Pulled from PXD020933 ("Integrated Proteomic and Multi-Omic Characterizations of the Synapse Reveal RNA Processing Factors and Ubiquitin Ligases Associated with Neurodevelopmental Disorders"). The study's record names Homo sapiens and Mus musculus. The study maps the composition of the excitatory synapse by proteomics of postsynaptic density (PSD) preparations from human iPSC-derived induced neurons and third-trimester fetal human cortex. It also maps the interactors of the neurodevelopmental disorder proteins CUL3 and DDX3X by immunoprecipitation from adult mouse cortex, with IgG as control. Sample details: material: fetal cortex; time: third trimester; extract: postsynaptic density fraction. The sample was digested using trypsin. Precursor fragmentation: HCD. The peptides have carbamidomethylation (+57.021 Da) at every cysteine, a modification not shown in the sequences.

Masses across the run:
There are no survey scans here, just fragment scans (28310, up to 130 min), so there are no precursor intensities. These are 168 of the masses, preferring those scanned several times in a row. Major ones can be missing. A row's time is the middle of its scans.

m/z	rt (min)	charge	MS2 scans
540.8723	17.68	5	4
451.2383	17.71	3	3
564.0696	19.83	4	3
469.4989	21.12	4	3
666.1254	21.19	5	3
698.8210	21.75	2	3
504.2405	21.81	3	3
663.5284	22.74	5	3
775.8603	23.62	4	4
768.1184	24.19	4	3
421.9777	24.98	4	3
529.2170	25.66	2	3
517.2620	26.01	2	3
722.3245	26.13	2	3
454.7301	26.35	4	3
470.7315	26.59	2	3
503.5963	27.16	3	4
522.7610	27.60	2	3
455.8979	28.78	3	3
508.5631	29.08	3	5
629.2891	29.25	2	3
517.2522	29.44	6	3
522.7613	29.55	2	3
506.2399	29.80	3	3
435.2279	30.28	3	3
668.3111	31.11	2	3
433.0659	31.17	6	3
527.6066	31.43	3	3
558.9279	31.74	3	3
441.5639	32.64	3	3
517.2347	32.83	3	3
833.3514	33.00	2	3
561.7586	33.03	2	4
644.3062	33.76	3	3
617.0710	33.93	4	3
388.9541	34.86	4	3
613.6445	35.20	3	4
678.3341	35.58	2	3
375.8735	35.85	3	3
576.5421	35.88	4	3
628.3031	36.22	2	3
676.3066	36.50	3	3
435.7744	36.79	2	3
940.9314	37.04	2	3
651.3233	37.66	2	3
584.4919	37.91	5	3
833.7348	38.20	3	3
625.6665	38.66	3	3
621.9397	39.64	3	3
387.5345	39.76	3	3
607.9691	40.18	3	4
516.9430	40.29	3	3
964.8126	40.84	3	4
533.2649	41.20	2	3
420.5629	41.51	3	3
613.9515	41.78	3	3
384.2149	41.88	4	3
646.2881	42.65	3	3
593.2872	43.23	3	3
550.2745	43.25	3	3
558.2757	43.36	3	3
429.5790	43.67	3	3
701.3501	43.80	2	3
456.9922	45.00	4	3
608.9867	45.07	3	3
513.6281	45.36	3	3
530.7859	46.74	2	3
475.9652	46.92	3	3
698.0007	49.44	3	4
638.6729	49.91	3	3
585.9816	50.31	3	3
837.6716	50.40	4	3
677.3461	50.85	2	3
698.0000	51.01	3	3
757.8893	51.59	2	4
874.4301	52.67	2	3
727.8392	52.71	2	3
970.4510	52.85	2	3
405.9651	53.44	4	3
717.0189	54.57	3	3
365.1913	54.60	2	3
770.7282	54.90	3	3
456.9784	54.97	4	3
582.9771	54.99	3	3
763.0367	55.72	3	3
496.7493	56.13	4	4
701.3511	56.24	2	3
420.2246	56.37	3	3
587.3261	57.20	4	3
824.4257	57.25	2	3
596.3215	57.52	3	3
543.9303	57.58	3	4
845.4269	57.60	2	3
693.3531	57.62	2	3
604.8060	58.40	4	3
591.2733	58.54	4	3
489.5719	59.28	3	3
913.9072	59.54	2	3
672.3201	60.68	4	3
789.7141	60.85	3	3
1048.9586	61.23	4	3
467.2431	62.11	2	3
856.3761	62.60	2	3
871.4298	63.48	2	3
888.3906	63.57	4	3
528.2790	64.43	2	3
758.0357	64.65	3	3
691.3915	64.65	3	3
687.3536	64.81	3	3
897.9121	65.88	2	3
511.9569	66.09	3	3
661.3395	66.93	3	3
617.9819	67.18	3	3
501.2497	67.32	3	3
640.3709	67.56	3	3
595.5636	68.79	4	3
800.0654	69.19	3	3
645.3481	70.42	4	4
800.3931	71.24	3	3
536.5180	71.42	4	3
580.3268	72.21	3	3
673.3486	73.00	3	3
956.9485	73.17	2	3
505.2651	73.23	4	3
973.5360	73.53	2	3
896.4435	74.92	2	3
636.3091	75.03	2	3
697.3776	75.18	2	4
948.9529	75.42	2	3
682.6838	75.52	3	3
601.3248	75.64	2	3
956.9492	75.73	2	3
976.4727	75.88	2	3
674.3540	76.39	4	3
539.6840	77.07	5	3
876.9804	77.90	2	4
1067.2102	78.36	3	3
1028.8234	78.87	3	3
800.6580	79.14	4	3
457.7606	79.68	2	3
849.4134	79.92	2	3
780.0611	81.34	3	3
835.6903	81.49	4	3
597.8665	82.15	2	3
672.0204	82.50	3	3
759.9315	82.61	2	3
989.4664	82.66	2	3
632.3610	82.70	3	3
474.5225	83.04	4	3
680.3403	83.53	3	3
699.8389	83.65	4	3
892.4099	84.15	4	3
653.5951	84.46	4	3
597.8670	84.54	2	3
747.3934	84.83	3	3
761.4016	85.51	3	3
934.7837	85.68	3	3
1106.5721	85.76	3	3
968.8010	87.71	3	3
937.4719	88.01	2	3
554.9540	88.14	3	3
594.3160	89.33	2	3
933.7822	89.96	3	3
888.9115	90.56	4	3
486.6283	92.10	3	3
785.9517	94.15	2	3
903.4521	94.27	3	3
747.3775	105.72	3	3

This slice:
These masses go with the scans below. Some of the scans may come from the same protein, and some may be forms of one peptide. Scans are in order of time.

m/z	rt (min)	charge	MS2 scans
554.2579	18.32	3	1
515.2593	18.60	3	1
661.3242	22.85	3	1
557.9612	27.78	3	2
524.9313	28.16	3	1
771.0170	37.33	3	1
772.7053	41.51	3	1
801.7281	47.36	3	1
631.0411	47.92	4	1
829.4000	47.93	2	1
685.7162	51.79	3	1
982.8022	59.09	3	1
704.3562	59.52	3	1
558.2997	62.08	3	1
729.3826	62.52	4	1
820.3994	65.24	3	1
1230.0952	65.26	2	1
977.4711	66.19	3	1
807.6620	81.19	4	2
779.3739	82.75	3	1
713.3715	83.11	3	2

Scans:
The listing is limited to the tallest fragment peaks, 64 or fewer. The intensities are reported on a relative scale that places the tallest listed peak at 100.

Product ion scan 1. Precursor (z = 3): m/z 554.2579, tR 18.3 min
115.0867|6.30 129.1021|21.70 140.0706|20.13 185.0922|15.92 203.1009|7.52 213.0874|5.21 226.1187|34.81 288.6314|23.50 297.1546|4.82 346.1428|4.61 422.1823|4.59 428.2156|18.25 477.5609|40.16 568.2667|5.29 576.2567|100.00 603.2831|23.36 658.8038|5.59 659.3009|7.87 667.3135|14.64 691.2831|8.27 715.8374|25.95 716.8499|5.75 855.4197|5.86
Labelled peaks: y3 (422.1823); y5 (576.2567); y5^2 (288.6314); y6 (691.2831); y6^2 (346.1428); y11^2 (603.2831); y12^2 (667.3135); y13^2 (715.8374); y13^3 (477.5609); y12-NH3^2 (658.8038); b2-H2O (213.0874); a2 (203.1009); internal PQ (226.1187); internal PQA (297.1546); y12-NH3^2 iso1 (659.3009)
Plausible peptides:
#1 ETPQASEKVDPGSCR	highly likely, 90%
From: G protein-regulated inducer of neurite outgrowth 1 (GPRIN1, Q7Z2K8)

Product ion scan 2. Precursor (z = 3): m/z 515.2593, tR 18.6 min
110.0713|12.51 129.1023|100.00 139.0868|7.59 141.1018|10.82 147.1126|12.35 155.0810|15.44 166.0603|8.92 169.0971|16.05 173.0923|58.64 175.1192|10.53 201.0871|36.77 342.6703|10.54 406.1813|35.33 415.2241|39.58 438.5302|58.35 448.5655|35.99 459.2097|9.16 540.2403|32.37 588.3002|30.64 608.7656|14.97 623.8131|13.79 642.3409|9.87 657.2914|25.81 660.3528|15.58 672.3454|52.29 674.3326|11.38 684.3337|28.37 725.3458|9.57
Labelled peaks: y1 (147.1126); y6 (660.3528); y12^2 (588.3002); y13^2 (623.8131); y14^2 (672.3454); y14^3 (448.5655); b2 (201.0871); y1-H2O (129.1023); y6-H2O (642.3409); a2 (173.0923)
Plausible peptides:
#1 AEPATGGKGDPLSSEK	highly likely, 90%
From: G protein-regulated inducer of neurite outgrowth 1 (GPRIN1, Q7Z2K8)

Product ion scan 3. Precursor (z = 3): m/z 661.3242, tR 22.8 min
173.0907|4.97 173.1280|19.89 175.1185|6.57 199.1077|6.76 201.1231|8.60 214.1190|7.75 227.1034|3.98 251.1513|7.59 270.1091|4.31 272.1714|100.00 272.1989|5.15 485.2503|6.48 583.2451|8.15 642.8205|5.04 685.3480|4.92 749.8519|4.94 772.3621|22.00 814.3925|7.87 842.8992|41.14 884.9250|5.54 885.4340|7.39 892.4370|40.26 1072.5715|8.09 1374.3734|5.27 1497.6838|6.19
Labelled peaks: y1 (175.1185); y2 (272.1714); y8 (772.3621); y18^2 (884.9250); b2 (214.1190); internal PE-CO (199.1077); internal PE (227.1034); internal PGD (270.1091); y18^2 iso1 (885.4340)
Plausible peptides:
#1 VNPESSGKTNPVSSGPGDPR	about even, 60%
From: G protein-regulated inducer of neurite outgrowth 1 (GPRIN1, Q7Z2K8), if the peptide is right

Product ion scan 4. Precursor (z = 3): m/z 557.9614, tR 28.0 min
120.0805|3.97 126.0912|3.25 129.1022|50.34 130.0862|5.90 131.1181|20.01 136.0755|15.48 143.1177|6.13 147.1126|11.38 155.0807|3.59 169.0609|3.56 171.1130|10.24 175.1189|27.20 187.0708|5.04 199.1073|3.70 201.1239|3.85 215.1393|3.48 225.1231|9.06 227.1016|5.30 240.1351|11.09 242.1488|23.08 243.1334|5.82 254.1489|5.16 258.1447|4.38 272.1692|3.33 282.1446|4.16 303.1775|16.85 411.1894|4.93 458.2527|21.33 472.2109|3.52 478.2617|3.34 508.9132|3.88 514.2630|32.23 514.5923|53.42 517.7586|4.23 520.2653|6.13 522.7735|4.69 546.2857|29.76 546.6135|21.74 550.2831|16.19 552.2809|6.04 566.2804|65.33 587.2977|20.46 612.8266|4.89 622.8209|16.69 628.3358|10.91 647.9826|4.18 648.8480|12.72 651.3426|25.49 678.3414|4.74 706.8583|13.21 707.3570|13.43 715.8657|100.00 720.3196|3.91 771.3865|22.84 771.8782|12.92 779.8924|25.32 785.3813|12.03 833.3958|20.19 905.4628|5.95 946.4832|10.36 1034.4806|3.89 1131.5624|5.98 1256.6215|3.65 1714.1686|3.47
Labelled peaks: y1 (175.1189); y7^2 (458.2527); y8^2 (522.7735); y9^2 (587.2977); y10^2 (651.3426); y11^2 (715.8657); y12^2 (779.8924); y12^3 (520.2653); b2 (242.1488); b5 (628.3358); y6-NH3 (785.3813); y8-NH3^2 (514.2630); y11-H2O^2 (706.8583); y11-NH3^2 (707.3570); y12-NH3^2 (771.3865); b2-NH3 (225.1231); p-NH3^3 (552.2809); internal EL-CO (215.1393); internal EK-H2O (240.1351); internal EL (243.1334); internal EK (258.1447)
Plausible peptides:
#1 LQEKEELRELNDR	almost certain, 99%
From: Lamin-B1 (LMNB1, P20700) (or a close relative)

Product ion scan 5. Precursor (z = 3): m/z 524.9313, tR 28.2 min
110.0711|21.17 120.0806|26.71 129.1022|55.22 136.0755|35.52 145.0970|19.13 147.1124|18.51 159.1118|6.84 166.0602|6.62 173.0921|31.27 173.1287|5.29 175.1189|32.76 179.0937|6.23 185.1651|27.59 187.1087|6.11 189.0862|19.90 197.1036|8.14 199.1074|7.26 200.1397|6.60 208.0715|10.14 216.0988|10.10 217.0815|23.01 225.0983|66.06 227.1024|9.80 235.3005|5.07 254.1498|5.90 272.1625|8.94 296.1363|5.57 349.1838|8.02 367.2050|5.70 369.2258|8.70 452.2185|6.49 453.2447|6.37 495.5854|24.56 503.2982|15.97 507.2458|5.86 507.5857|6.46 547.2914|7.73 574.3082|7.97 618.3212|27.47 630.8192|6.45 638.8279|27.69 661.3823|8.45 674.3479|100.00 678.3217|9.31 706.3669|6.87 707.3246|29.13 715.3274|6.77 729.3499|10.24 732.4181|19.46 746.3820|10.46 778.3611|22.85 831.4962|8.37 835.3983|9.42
Labelled peaks: y1 (175.1189); y3 (349.1838); y6^2 (367.2050); y8^2 (453.2447); y10^2 (574.3082); y11^2 (638.8279); y12^2 (674.3479); y13^3 (495.5854); b2 (225.0983); b3 (296.1363); a2 (197.1036); immonium H (110.0711)
Plausible peptides:
#1 SHAELETALRDSSR isolated at M+1	almost certain, 99%
From: Glypican-1 (GPC1, P35052)

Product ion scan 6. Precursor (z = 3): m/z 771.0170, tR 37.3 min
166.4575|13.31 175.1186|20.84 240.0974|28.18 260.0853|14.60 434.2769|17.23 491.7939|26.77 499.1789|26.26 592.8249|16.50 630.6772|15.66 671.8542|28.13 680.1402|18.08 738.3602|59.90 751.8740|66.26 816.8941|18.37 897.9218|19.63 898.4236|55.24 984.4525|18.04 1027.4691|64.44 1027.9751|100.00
Labelled peaks: y1 (175.1186); y8^2 (434.2769); y9^2 (491.7939); y11^2 (592.8249); y13^2 (671.8542); y14^2 (751.8740); y16^2 (897.9218); y19^2 (1027.4691); b2-H2O (240.0974); b5-H2O (499.1789); internal SGD (260.0853); y19^2 iso1 (1027.9751)
Plausible peptides:
#1 EQSGDYECSASN(deam)DVAAPVVRR	highly likely, 90%
From: Neurotrimin (NTM, Q9P121)

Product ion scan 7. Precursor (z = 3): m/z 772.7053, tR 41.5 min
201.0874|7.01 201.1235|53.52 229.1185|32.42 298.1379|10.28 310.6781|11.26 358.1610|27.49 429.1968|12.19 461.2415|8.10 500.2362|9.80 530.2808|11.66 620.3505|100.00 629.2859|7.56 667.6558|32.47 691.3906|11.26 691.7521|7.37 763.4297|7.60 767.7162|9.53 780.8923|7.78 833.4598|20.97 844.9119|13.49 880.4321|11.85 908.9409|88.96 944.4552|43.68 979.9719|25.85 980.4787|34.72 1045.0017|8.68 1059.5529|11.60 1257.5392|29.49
Labelled peaks: y6 (620.3505); y6^2 (310.6781); y7 (691.3906); y9 (833.4598); y11 (1059.5529); y11^2 (530.2808); y16^2 (844.9119); y17^2 (880.4321); y18^2 (908.9409); y19^2 (944.4552); y20^2 (979.9719); b2 (229.1185); b3 (358.1610); b4 (429.1968); b5 (500.2362); b12 (1257.5392); b12^2 (629.2859); a2 (201.1235); internal EA (201.0874); internal PEA (298.1379); y20^2 iso1 (980.4787)
Plausible peptides:
#1 DLEAAGAERSPCPEAAAPPPGPR	highly likely, 90%
From: G protein-regulated inducer of neurite outgrowth 1 (GPRIN1, Q7Z2K8)

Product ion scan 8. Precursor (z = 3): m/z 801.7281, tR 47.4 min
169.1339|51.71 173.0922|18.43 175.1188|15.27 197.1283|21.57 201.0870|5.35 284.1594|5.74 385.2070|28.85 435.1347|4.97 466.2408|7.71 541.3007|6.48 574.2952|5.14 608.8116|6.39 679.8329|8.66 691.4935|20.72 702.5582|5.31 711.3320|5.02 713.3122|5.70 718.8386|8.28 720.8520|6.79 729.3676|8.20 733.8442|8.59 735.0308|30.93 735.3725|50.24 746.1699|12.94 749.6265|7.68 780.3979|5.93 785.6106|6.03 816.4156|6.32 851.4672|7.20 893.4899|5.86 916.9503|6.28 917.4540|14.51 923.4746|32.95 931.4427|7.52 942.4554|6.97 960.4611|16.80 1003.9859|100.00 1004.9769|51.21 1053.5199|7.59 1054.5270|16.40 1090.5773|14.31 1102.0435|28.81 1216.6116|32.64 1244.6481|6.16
Labelled peaks: y1 (175.1188); y6 (574.2952); y8 (816.4156); y9 (931.4427); y18^2 (916.9503); y19^2 (960.4611); y20^2 (1003.9859); y21^2 (1053.5199); y22^2 (1102.0435); y22^3 (735.0308); b2 (201.0870); b19-NH3^2 (942.4554); a2 (173.0922); internal PVS (284.1594); internal LEAA (385.2070)
Plausible peptides:
#1 AEPVSSTEASSLGQKDLEAAGAER	highly likely, 90%
From: G protein-regulated inducer of neurite outgrowth 1 (GPRIN1, Q7Z2K8)

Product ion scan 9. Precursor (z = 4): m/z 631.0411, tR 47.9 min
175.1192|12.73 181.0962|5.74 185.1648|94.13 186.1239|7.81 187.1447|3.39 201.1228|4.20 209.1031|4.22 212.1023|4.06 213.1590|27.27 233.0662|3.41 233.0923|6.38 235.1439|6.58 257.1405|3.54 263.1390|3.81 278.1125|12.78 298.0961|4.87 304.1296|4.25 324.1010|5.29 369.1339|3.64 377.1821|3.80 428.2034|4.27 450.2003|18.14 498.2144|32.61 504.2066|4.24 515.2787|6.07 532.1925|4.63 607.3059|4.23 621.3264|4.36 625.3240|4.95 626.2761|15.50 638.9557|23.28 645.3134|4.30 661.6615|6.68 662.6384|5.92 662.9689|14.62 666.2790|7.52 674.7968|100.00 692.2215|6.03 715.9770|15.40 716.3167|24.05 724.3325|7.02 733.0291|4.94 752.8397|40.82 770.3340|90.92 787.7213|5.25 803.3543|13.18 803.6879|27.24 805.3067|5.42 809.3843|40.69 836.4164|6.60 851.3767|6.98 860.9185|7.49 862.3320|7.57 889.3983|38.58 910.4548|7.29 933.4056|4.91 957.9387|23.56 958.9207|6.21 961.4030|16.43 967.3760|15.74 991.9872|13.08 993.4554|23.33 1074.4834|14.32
Labelled peaks: y1 (175.1192); y3 (498.2144); y7 (967.3760); y10^2 (626.2761); y11^2 (674.7968); y11^3 (450.2003); y12^2 (724.3325); y13^2 (752.8397); y14^2 (809.3843); y15^2 (889.3983); y16^2 (957.9387); y16^3 (638.9557); y17^2 (993.4554); y17^3 (662.6384); y18^3 (715.9770); y19^3 (770.3340); y20^3 (803.3543); b2 (213.1590); b9 (1074.4834); y11-NH3^2 (666.2790); a2 (185.1648); internal AH (209.1031); internal VY-CO (235.1439); internal VY (263.1390); internal HC (298.0961); internal YC (324.1010); internal CAH (369.1339); y18^3 iso1 (716.3167); y20^3 iso1 (803.6879)
Plausible peptides:
#1 LVYCAHCLGVPGARPCPDYCR	almost certain, 99%
From: Glypican-1 (GPC1, P35052)

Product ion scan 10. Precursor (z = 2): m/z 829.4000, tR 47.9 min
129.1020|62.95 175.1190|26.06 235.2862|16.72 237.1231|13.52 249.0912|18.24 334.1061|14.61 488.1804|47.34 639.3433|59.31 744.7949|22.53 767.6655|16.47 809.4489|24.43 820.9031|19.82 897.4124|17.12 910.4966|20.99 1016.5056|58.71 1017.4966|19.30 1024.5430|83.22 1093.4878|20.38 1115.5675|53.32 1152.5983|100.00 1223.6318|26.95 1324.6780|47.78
Labelled peaks: y1 (175.1190); y5 (639.3433); y7 (809.4489); y8 (910.4966); y9 (1024.5430); y10 (1152.5983); y11 (1223.6318); y12 (1324.6780); b3 (334.1061); b5-H2O (488.1804); internal M(ox)T (249.0912)
Plausible peptides:
#1 DAM(ox)TAQNTGISTLYR	almost certain, 99%
From: Catenin delta-2 (CTNND2, Q9UQB3)

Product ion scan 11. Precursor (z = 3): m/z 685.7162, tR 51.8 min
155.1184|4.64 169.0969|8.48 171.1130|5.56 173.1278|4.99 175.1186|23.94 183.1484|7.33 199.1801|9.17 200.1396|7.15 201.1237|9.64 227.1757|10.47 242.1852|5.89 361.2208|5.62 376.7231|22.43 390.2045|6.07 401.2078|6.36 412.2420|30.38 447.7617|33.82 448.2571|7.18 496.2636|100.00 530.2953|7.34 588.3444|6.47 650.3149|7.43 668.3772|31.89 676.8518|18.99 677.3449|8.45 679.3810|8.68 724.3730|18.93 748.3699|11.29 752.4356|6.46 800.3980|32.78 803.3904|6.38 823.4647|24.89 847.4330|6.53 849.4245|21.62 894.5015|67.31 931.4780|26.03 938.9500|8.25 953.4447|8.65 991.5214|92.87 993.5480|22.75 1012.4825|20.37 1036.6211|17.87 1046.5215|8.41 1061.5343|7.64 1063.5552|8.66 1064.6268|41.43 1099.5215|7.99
Labelled peaks: y1 (175.1186); y6 (668.3772); y9 (991.5214); y9^2 (496.2636); b8 (752.4356); b8^2 (376.7231); b9 (823.4647); b9^2 (412.2420); b10 (894.5015); b10^2 (447.7617); b12 (1064.6268); y7-H2O^2 (390.2045); a12 (1036.6211); internal AP (169.0969); internal AV (171.1130)
Plausible peptides:
#1 VRPGSALAAAVAPPEPAEPVR	highly likely, 90%
From: G protein-regulated inducer of neurite outgrowth 1 (GPRIN1, Q7Z2K8)

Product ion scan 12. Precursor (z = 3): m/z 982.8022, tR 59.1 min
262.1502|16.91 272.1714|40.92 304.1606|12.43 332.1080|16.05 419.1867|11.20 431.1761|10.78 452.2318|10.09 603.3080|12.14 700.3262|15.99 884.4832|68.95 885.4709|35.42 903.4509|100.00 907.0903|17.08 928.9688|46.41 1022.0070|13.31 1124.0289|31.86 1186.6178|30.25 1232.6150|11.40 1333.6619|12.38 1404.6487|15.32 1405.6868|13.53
Labelled peaks: y2 (262.1502); y8 (903.4509); y8^2 (452.2318); y11 (1232.6150); y18^2 (928.9688); y20^2 (1022.0070); y22^2 (1124.0289); b6 (700.3262)
Plausible peptides:
#1 LDPTCLGM(ox)ADPASVGNVETVPATKEDSR	about even, 60%
From: G protein-regulated inducer of neurite outgrowth 1 (GPRIN1, Q7Z2K8), if the peptide is right
Likely also present: TDDVEAM(ox)SSQPALALDER/2 at m/z 982.45, with y2 (304.1606); b3 (332.1080); y3 (419.1867); b4 (431.1761); y5 (603.3080); y8 (884.4832)

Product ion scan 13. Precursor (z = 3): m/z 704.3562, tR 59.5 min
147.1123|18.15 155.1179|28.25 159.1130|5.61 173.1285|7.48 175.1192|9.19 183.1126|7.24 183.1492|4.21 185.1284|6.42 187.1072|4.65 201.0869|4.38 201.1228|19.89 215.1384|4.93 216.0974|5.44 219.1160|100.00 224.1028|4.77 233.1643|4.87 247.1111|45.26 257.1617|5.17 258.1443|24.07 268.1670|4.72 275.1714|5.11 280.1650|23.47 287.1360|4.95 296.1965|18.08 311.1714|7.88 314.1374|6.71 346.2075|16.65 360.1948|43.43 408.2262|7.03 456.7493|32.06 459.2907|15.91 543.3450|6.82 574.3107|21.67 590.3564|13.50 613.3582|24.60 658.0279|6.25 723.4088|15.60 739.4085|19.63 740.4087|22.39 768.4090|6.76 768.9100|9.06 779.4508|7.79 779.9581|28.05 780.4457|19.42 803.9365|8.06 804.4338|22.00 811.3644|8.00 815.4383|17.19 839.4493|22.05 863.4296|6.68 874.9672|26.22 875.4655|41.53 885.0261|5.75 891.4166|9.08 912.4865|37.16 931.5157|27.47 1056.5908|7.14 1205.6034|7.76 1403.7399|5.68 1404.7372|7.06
Labelled peaks: y1 (175.1192); y7 (815.4383); y7^2 (408.2262); y8 (912.4865); y8^2 (456.7493); b2 (187.1072); b3 (258.1443); y2-NH3 (257.1617); a2 (159.1130)
Plausible peptides:
#1 SVATGPM(ox)TPQAAAPPAFPEVR	highly likely, 90%
From: G protein-regulated inducer of neurite outgrowth 1 (GPRIN1, Q7Z2K8)

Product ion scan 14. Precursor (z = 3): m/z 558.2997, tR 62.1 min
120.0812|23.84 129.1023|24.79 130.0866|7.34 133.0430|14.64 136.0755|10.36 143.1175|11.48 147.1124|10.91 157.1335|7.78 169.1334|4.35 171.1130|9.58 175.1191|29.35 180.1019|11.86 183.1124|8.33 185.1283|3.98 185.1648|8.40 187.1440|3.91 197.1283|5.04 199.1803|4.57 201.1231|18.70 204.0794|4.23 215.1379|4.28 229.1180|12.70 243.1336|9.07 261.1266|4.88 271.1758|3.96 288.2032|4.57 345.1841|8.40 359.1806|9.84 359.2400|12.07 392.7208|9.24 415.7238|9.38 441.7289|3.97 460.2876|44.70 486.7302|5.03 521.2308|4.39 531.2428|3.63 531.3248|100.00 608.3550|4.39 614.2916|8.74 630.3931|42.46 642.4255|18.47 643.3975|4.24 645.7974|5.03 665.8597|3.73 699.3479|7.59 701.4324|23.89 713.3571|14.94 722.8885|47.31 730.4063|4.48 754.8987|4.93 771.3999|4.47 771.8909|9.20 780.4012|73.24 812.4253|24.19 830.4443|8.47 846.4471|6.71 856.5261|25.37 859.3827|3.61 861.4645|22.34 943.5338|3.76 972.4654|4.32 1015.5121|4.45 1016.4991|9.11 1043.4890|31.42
Labelled peaks: y1 (175.1191); y2 (288.2032); y3 (359.2400); y4 (460.2876); y5 (531.3248); y6 (630.3931); y7 (701.4324); y8 (861.4645); y11^2 (608.3550); y12^2 (665.8597); y13^2 (722.8885); y14^2 (780.4012); b2 (229.1180); b5 (614.2916); b6 (713.3571); b7 (812.4253); b8 (972.4654); b8^2 (486.7302); b9 (1043.4890); y2-NH3 (271.1758); y14-H2O^2 (771.3999); y14-NH3^2 (771.8909); a2 (201.1231); internal AV-CO (143.1175); internal AL-CO (157.1335); internal AV (171.1130); internal AL (185.1283); immonium C(cam) (133.0430)
Plausible peptides:
#1 IDNDRVVCAVATALR	almost certain, 99%
From: Catenin delta-2 (CTNND2, Q9UQB3)

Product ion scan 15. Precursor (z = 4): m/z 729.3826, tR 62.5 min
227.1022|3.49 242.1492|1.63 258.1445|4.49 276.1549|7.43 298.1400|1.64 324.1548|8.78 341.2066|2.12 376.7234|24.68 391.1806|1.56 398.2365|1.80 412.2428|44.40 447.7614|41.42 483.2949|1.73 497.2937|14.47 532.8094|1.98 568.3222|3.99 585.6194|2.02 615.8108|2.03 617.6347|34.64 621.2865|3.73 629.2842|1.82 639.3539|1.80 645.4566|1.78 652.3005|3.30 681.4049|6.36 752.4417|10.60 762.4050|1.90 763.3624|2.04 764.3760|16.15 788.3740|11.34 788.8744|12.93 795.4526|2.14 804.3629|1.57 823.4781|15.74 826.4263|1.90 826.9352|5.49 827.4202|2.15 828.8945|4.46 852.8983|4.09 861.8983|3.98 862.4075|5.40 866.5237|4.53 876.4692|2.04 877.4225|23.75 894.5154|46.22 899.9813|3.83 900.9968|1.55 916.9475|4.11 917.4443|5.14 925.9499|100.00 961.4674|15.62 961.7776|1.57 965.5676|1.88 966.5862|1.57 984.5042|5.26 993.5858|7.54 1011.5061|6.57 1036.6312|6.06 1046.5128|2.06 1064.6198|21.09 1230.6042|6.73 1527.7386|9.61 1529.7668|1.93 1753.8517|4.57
Relative to scan 11, the neutral mass is about 859.37 Da heavier. Recurring here: that scan's b8, b8^2, b9, b9^2, b10, b10^2 and b12. Shifted by that mass, divided by the ion's charge: scan 11's y6 to 1527.7386 (y13 here), y9^2 to 925.9499 (y16^2 here).
Labelled peaks: y2 (276.1549); y3 (391.1806); y6 (763.3624); y10 (1230.6042); y10^2 (615.8108); y13 (1527.7386); y13^2 (764.3760); y14^2 (828.8945); y15 (1753.8517); y15^2 (877.4225); y16^2 (925.9499); y16^3 (617.6347); y17^2 (961.4674); y19^2 (1046.5128); b6 (568.3222); b7 (681.4049); b7^2 (341.2066); b8 (752.4417); b8^2 (376.7234); b9 (823.4781); b9^2 (412.2428); b10 (894.5154); b10^2 (447.7614); b11 (993.5858); b11^2 (497.2937); b12 (1064.6198); b12^2 (532.8094); y2-H2O (258.1445); y16-H2O^2 (916.9475); y16-NH3^2 (917.4443); a10 (866.5237); a12 (1036.6312); internal PE (227.1022); internal AAV (242.1492); internal EPA (298.1400); internal PPE (324.1548); internal PPEPAE (621.2865)
Plausible peptides:
#1 VRPGSALAAAVAPPEPAEPVRDVSWDEK	almost certain, 99%
From: G protein-regulated inducer of neurite outgrowth 1 (GPRIN1, Q7Z2K8)

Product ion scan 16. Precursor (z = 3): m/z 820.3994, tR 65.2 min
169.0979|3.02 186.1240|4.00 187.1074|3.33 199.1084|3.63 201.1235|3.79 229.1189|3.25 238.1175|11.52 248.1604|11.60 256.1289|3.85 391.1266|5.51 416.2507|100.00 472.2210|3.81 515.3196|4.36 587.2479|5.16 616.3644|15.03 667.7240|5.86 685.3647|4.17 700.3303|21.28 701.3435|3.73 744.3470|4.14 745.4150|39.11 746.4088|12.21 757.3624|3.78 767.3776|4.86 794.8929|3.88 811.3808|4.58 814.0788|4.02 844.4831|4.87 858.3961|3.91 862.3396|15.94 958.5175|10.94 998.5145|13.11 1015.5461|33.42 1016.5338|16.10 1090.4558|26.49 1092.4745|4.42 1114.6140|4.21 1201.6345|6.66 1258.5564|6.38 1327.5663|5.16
Labelled peaks: y2 (248.1604); y4 (416.2507); y5 (515.3196); y6 (616.3644); y7 (745.4150); y8 (844.4831); y9 (958.5175); y10 (1015.5461); y11 (1114.6140); y12 (1201.6345); y14^2 (685.3647); b2 (229.1189); b5 (587.2479); b6 (700.3303); b7 (757.3624); b10 (1090.4558); b12 (1258.5564); y10-NH3 (998.5145); b13-H2O (1327.5663); a2 (201.1235); internal PA (169.0979); internal SV (187.1074); internal PT (199.1084); internal PAS-H2O (238.1175); internal PAS (256.1289); internal GM(ox)AD (391.1266); internal PTCL (472.2210)
Plausible peptides:
#1 LDPTCLGM(ox)ADPASVGNVETVPATK	almost certain, 99%
From: G protein-regulated inducer of neurite outgrowth 1 (GPRIN1, Q7Z2K8)

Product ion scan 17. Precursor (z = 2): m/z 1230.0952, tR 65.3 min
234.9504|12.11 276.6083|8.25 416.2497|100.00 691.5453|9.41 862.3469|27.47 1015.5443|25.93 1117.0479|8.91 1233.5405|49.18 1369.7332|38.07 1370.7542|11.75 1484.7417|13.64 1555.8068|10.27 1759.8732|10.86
Labelled peaks: y4 (416.2497); y10 (1015.5443); y14 (1369.7332); y15 (1484.7417); y16 (1555.8068); y18 (1759.8732)
Plausible peptides:
#1 LDPTCLGM(ox)ADPASVGNVETVPATK	highly likely, 90%
From: G protein-regulated inducer of neurite outgrowth 1 (GPRIN1, Q7Z2K8)

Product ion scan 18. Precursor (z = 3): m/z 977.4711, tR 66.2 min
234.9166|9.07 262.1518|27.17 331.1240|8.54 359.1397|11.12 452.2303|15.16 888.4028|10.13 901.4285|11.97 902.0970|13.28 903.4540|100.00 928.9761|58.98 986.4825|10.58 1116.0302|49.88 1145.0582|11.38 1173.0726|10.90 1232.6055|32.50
Labelled peaks: y2 (262.1518); y8 (903.4540); y8^2 (452.2303); y11 (1232.6055); y18^2 (928.9761); y19^2 (986.4825); y22^2 (1116.0302); y26^3 (901.4285); b8 (888.4028); internal PTC (359.1397)
Plausible peptides:
#1 LDPTCLGMADPASVGNVETVPATKEDSR	highly likely, 90%
From: G protein-regulated inducer of neurite outgrowth 1 (GPRIN1, Q7Z2K8)

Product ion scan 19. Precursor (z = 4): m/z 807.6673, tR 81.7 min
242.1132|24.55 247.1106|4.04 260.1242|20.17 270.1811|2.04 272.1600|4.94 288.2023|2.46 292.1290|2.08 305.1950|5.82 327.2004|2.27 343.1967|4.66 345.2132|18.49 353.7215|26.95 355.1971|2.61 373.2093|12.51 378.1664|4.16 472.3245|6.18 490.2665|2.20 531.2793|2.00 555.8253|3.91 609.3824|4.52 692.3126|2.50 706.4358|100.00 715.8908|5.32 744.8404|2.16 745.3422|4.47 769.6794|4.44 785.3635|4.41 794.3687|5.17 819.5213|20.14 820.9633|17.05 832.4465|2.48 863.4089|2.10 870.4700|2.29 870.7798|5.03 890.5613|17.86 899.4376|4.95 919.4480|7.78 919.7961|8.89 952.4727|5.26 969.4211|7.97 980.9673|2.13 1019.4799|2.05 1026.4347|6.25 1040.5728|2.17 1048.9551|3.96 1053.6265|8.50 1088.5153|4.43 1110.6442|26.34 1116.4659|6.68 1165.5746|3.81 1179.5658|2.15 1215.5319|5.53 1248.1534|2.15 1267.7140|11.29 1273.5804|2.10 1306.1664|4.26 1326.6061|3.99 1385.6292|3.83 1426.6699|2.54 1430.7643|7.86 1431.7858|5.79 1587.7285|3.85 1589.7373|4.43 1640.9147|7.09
Labelled peaks: y2 (288.2023); y4 (472.3245); y5 (609.3824); y5^2 (305.1950); y6 (706.4358); y6^2 (353.7215); y7 (819.5213); y8 (890.5613); y9 (1053.6265); y10 (1110.6442); y10^2 (555.8253); b3 (260.1242); b4 (373.2093); b26^3 (919.4480); b3-H2O (242.1132); b4-H2O (355.1971); a4 (345.2132); internal GIV (270.1811); internal TGI (272.1600); internal GYA (292.1290)
Plausible peptides:
#1 TTGIVM(diox)DSGDGVTHIVPIYEGYALPHAILR	less likely, 30%
From: Beta-actin-like protein 2 (ACTBL2, Q562R1), if the peptide is right

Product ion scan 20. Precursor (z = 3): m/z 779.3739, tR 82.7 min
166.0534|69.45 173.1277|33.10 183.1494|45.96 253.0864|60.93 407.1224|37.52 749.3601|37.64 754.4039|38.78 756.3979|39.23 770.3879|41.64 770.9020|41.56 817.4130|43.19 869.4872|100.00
Labelled peaks: y1 (166.0534); y2 (253.0864); b6 (756.3979); b7 (869.4872); y4-H2O (407.1224)
Plausible peptides:
#1 HKVDLYLPLSLDDSDSLGDSM(ox)	about even, 60%
From: Neuronal migration protein doublecortin (Dcx, O88809, Mus musculus), if the peptide is right

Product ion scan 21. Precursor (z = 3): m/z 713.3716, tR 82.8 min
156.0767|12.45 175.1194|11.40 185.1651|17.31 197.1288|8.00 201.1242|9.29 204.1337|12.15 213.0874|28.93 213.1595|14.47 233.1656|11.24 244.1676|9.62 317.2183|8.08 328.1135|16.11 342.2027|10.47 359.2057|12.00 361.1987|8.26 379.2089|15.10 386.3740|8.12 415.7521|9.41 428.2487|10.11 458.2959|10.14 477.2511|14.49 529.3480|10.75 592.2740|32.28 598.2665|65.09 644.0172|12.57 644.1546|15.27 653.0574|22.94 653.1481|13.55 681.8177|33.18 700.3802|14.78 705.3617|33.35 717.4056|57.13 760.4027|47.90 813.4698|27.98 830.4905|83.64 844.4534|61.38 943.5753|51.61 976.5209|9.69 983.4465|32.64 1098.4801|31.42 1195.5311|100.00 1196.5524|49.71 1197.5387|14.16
Labelled peaks: y2 (204.1337); y3 (317.2183); y4 (477.2511); y5 (592.2740); y6 (705.3617); y8 (983.4465); y9 (1098.4801); y10 (1195.5311); y10^2 (598.2665); b3 (379.2089); b6 (717.4056); b6^2 (359.2057); b7 (830.4905); b7^2 (415.7521); b8 (943.5753); b3-H2O (361.1987); b6-NH3 (700.3802); b7-NH3 (813.4698); internal PD (213.0874); internal PDD (328.1135)
Plausible peptides:
#1 QLHPQLLLPDDYLDCLGK	almost certain, 99%
From: Glypican-1 (GPC1, P35052)

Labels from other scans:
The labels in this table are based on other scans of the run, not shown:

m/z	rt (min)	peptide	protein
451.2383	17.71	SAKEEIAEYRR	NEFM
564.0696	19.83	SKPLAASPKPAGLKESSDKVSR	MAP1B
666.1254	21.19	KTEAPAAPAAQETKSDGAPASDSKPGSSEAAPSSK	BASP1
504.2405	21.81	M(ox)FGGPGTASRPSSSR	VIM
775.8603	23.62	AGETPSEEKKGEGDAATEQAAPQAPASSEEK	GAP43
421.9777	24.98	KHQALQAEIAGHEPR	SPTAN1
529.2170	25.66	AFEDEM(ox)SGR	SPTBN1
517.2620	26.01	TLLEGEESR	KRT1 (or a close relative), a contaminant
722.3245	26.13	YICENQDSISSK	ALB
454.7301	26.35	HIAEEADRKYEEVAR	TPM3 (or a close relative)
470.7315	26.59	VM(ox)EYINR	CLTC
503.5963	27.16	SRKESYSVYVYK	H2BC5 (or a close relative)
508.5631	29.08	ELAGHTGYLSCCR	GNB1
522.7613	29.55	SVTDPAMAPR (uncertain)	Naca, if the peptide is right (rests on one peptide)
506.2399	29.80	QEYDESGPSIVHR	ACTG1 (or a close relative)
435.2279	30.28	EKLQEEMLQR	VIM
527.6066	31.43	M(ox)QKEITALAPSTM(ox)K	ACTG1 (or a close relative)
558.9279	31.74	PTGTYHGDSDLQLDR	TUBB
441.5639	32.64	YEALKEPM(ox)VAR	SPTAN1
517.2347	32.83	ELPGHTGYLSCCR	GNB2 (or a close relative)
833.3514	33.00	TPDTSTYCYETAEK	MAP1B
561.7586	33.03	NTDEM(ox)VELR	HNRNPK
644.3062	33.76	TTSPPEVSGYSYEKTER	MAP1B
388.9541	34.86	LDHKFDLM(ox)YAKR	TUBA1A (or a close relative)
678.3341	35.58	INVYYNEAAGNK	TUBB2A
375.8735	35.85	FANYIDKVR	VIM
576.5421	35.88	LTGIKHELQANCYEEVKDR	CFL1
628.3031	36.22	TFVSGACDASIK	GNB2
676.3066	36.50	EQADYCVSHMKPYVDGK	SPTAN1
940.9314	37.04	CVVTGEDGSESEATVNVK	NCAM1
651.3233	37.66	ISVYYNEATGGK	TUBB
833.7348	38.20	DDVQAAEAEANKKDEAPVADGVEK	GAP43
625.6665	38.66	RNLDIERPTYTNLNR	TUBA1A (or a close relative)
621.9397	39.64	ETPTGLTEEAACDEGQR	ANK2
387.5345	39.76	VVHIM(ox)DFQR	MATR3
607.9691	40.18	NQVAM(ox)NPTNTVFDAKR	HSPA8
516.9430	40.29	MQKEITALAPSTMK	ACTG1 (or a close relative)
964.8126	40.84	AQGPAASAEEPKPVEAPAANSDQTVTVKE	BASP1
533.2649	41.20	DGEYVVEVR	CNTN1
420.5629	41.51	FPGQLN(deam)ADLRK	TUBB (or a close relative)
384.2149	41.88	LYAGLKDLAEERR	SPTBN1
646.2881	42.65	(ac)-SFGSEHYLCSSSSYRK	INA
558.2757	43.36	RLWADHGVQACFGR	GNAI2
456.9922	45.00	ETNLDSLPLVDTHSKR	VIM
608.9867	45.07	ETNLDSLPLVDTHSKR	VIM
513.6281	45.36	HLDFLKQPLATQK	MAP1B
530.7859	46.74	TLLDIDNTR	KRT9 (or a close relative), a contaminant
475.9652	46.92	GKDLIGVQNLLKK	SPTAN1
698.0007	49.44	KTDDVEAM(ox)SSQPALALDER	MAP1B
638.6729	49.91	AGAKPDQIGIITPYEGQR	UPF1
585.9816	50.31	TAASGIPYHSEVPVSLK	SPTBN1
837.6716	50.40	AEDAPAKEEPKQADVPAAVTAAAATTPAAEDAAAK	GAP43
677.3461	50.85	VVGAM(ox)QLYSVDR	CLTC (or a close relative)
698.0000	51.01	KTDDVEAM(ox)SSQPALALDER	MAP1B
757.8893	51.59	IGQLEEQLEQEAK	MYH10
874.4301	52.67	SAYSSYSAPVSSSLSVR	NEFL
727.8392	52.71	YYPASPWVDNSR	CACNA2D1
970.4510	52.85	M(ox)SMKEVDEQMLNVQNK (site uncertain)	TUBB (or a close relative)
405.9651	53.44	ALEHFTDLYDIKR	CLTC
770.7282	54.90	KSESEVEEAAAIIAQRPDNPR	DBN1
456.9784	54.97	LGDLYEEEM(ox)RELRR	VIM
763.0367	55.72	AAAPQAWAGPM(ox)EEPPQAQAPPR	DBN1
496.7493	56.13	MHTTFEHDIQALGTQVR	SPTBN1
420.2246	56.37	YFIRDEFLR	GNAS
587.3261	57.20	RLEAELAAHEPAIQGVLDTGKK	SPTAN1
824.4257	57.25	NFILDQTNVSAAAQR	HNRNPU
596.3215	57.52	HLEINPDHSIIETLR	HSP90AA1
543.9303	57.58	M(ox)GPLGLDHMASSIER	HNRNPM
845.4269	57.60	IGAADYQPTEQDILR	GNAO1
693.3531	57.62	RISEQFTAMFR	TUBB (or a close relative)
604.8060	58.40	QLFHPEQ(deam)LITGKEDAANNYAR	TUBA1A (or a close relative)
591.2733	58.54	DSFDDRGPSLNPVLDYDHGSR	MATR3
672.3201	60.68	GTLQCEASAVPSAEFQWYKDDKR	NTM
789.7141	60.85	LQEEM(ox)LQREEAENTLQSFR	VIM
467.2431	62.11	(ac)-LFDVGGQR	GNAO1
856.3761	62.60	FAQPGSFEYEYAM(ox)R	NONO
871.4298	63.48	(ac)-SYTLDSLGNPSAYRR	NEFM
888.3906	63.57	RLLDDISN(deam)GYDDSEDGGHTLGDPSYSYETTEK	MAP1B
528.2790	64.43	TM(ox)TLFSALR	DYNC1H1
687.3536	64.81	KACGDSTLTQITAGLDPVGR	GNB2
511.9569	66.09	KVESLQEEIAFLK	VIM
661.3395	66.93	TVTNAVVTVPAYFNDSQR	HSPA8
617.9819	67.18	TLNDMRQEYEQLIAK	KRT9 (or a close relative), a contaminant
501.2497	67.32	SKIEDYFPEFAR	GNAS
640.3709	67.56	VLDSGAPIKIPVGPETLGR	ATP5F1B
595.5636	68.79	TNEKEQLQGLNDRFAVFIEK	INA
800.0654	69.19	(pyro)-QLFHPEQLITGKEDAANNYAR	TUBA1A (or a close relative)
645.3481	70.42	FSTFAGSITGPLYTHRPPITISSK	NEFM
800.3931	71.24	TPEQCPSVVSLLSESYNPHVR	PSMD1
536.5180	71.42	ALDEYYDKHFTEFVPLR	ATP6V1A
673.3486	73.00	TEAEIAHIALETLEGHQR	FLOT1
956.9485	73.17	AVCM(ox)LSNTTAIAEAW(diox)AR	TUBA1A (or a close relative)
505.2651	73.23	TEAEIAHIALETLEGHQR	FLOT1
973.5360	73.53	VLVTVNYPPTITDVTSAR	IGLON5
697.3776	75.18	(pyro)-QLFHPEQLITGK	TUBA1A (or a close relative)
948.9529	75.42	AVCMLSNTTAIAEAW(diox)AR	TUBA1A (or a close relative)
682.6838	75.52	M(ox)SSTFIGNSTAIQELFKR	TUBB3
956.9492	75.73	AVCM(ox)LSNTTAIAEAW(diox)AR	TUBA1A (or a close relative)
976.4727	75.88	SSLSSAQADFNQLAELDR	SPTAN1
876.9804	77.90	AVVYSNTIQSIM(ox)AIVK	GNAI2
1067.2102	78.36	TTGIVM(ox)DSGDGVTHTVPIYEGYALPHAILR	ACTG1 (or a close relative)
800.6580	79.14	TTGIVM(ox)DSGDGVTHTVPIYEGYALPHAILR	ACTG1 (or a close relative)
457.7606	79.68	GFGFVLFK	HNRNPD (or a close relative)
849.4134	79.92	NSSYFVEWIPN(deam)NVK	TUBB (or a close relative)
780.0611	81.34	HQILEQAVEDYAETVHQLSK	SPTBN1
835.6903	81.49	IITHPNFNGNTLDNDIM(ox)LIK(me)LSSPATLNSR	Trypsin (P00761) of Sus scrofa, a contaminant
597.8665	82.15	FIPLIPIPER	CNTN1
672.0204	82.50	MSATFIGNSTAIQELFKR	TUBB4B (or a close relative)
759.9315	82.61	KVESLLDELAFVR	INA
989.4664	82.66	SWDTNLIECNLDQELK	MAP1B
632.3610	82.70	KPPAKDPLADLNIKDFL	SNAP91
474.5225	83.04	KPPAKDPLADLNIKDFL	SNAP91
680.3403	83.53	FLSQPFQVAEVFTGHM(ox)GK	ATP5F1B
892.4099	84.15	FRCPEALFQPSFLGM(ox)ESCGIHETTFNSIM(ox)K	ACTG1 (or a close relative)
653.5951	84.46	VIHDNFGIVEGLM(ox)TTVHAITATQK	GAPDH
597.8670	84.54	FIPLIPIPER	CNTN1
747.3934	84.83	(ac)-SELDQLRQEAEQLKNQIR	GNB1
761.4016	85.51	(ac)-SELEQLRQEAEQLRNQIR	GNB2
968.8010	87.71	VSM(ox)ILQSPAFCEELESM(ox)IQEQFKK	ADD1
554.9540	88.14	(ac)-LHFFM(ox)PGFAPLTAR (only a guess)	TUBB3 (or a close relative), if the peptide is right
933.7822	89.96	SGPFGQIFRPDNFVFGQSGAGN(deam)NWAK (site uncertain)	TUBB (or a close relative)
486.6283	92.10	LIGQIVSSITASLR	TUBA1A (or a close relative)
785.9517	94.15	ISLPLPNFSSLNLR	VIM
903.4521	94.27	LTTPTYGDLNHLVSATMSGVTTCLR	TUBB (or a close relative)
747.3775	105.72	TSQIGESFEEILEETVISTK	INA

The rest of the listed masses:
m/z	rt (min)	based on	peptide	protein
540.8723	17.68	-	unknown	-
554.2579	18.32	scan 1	ETPQASEKVDPGSCR	GPRIN1
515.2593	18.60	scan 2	AEPATGGKGDPLSSEK	GPRIN1
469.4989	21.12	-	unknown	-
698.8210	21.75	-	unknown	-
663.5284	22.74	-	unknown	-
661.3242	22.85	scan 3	VNPESSGKTNPVSSGPGDPR (uncertain)	GPRIN1, if the peptide is right
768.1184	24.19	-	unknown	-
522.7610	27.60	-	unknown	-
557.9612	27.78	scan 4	LQEKEELRELNDR	LMNB1 (or a close relative)
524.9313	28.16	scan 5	SHAELETALRDSSR isolated at M+1	GPC1
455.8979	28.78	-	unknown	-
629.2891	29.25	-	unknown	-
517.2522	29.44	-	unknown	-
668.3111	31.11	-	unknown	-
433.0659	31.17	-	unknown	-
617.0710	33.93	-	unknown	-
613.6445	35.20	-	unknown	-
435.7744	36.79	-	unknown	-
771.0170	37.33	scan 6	EQSGDYECSASN(deam)DVAAPVVRR	NTM
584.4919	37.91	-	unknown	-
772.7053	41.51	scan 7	DLEAAGAERSPCPEAAAPPPGPR	GPRIN1
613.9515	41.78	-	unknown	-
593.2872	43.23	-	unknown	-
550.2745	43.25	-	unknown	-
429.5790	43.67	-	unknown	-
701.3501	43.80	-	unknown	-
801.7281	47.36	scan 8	AEPVSSTEASSLGQKDLEAAGAER	GPRIN1
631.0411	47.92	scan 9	LVYCAHCLGVPGARPCPDYCR	GPC1
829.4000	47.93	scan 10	DAM(ox)TAQNTGISTLYR	CTNND2
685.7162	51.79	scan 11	VRPGSALAAAVAPPEPAEPVR	GPRIN1
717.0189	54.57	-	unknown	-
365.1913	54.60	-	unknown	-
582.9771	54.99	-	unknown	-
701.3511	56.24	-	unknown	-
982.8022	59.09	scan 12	LDPTCLGM(ox)ADPASVGNVETVPATKEDSR (uncertain)	GPRIN1, if the peptide is right
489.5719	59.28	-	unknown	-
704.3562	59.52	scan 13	SVATGPM(ox)TPQAAAPPAFPEVR	GPRIN1
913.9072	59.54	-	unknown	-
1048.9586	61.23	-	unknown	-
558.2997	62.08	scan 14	IDNDRVVCAVATALR	CTNND2
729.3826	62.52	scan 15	VRPGSALAAAVAPPEPAEPVRDVSWDEK	GPRIN1
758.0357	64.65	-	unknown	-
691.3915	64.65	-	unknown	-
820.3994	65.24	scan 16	LDPTCLGM(ox)ADPASVGNVETVPATK	GPRIN1
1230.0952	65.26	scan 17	LDPTCLGM(ox)ADPASVGNVETVPATK	GPRIN1
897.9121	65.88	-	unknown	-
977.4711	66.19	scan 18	LDPTCLGMADPASVGNVETVPATKEDSR	GPRIN1
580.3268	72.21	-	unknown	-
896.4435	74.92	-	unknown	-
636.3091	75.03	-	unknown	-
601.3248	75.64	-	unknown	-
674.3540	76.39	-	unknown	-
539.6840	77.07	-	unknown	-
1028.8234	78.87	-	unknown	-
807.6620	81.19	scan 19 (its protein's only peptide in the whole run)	TTGIVM(diox)DSGDGVTHIVPIYEGYALPHAILR (only a guess)	ACTBL2, if the peptide is right (rests on one peptide)
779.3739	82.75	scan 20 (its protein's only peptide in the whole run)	HKVDLYLPLSLDDSDSLGDSM(ox) (uncertain)	Dcx, if the peptide is right (rests on one peptide)
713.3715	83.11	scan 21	QLHPQLLLPDDYLDCLGK	GPC1
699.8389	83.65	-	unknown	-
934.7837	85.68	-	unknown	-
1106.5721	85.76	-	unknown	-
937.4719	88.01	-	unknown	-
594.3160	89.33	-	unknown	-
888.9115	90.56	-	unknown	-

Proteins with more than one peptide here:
- Scans 1, 2, 7, 8, 11, 13, 15, 16, 17 and 18: 9 peptides of G protein-regulated inducer of neurite outgrowth 1 (GPRIN1, Q7Z2K8). These scans cover residues 345-372, 511-526, 662-676, 752-789 and 870-918 of its 1008 residues. Scans 3 and 12 may belong here too.
- Scans 5, 9 and 21: 3 peptides of Glypican-1 (GPC1, P35052). These scans cover residues 81-94, 177-194 and 253-273 of its 558 residues.
- Scans 10 and 14: 2 peptides of Catenin delta-2 (CTNND2, Q9UQB3). These scans cover residues 903-917 and 1111-1125 of its 1225 residues.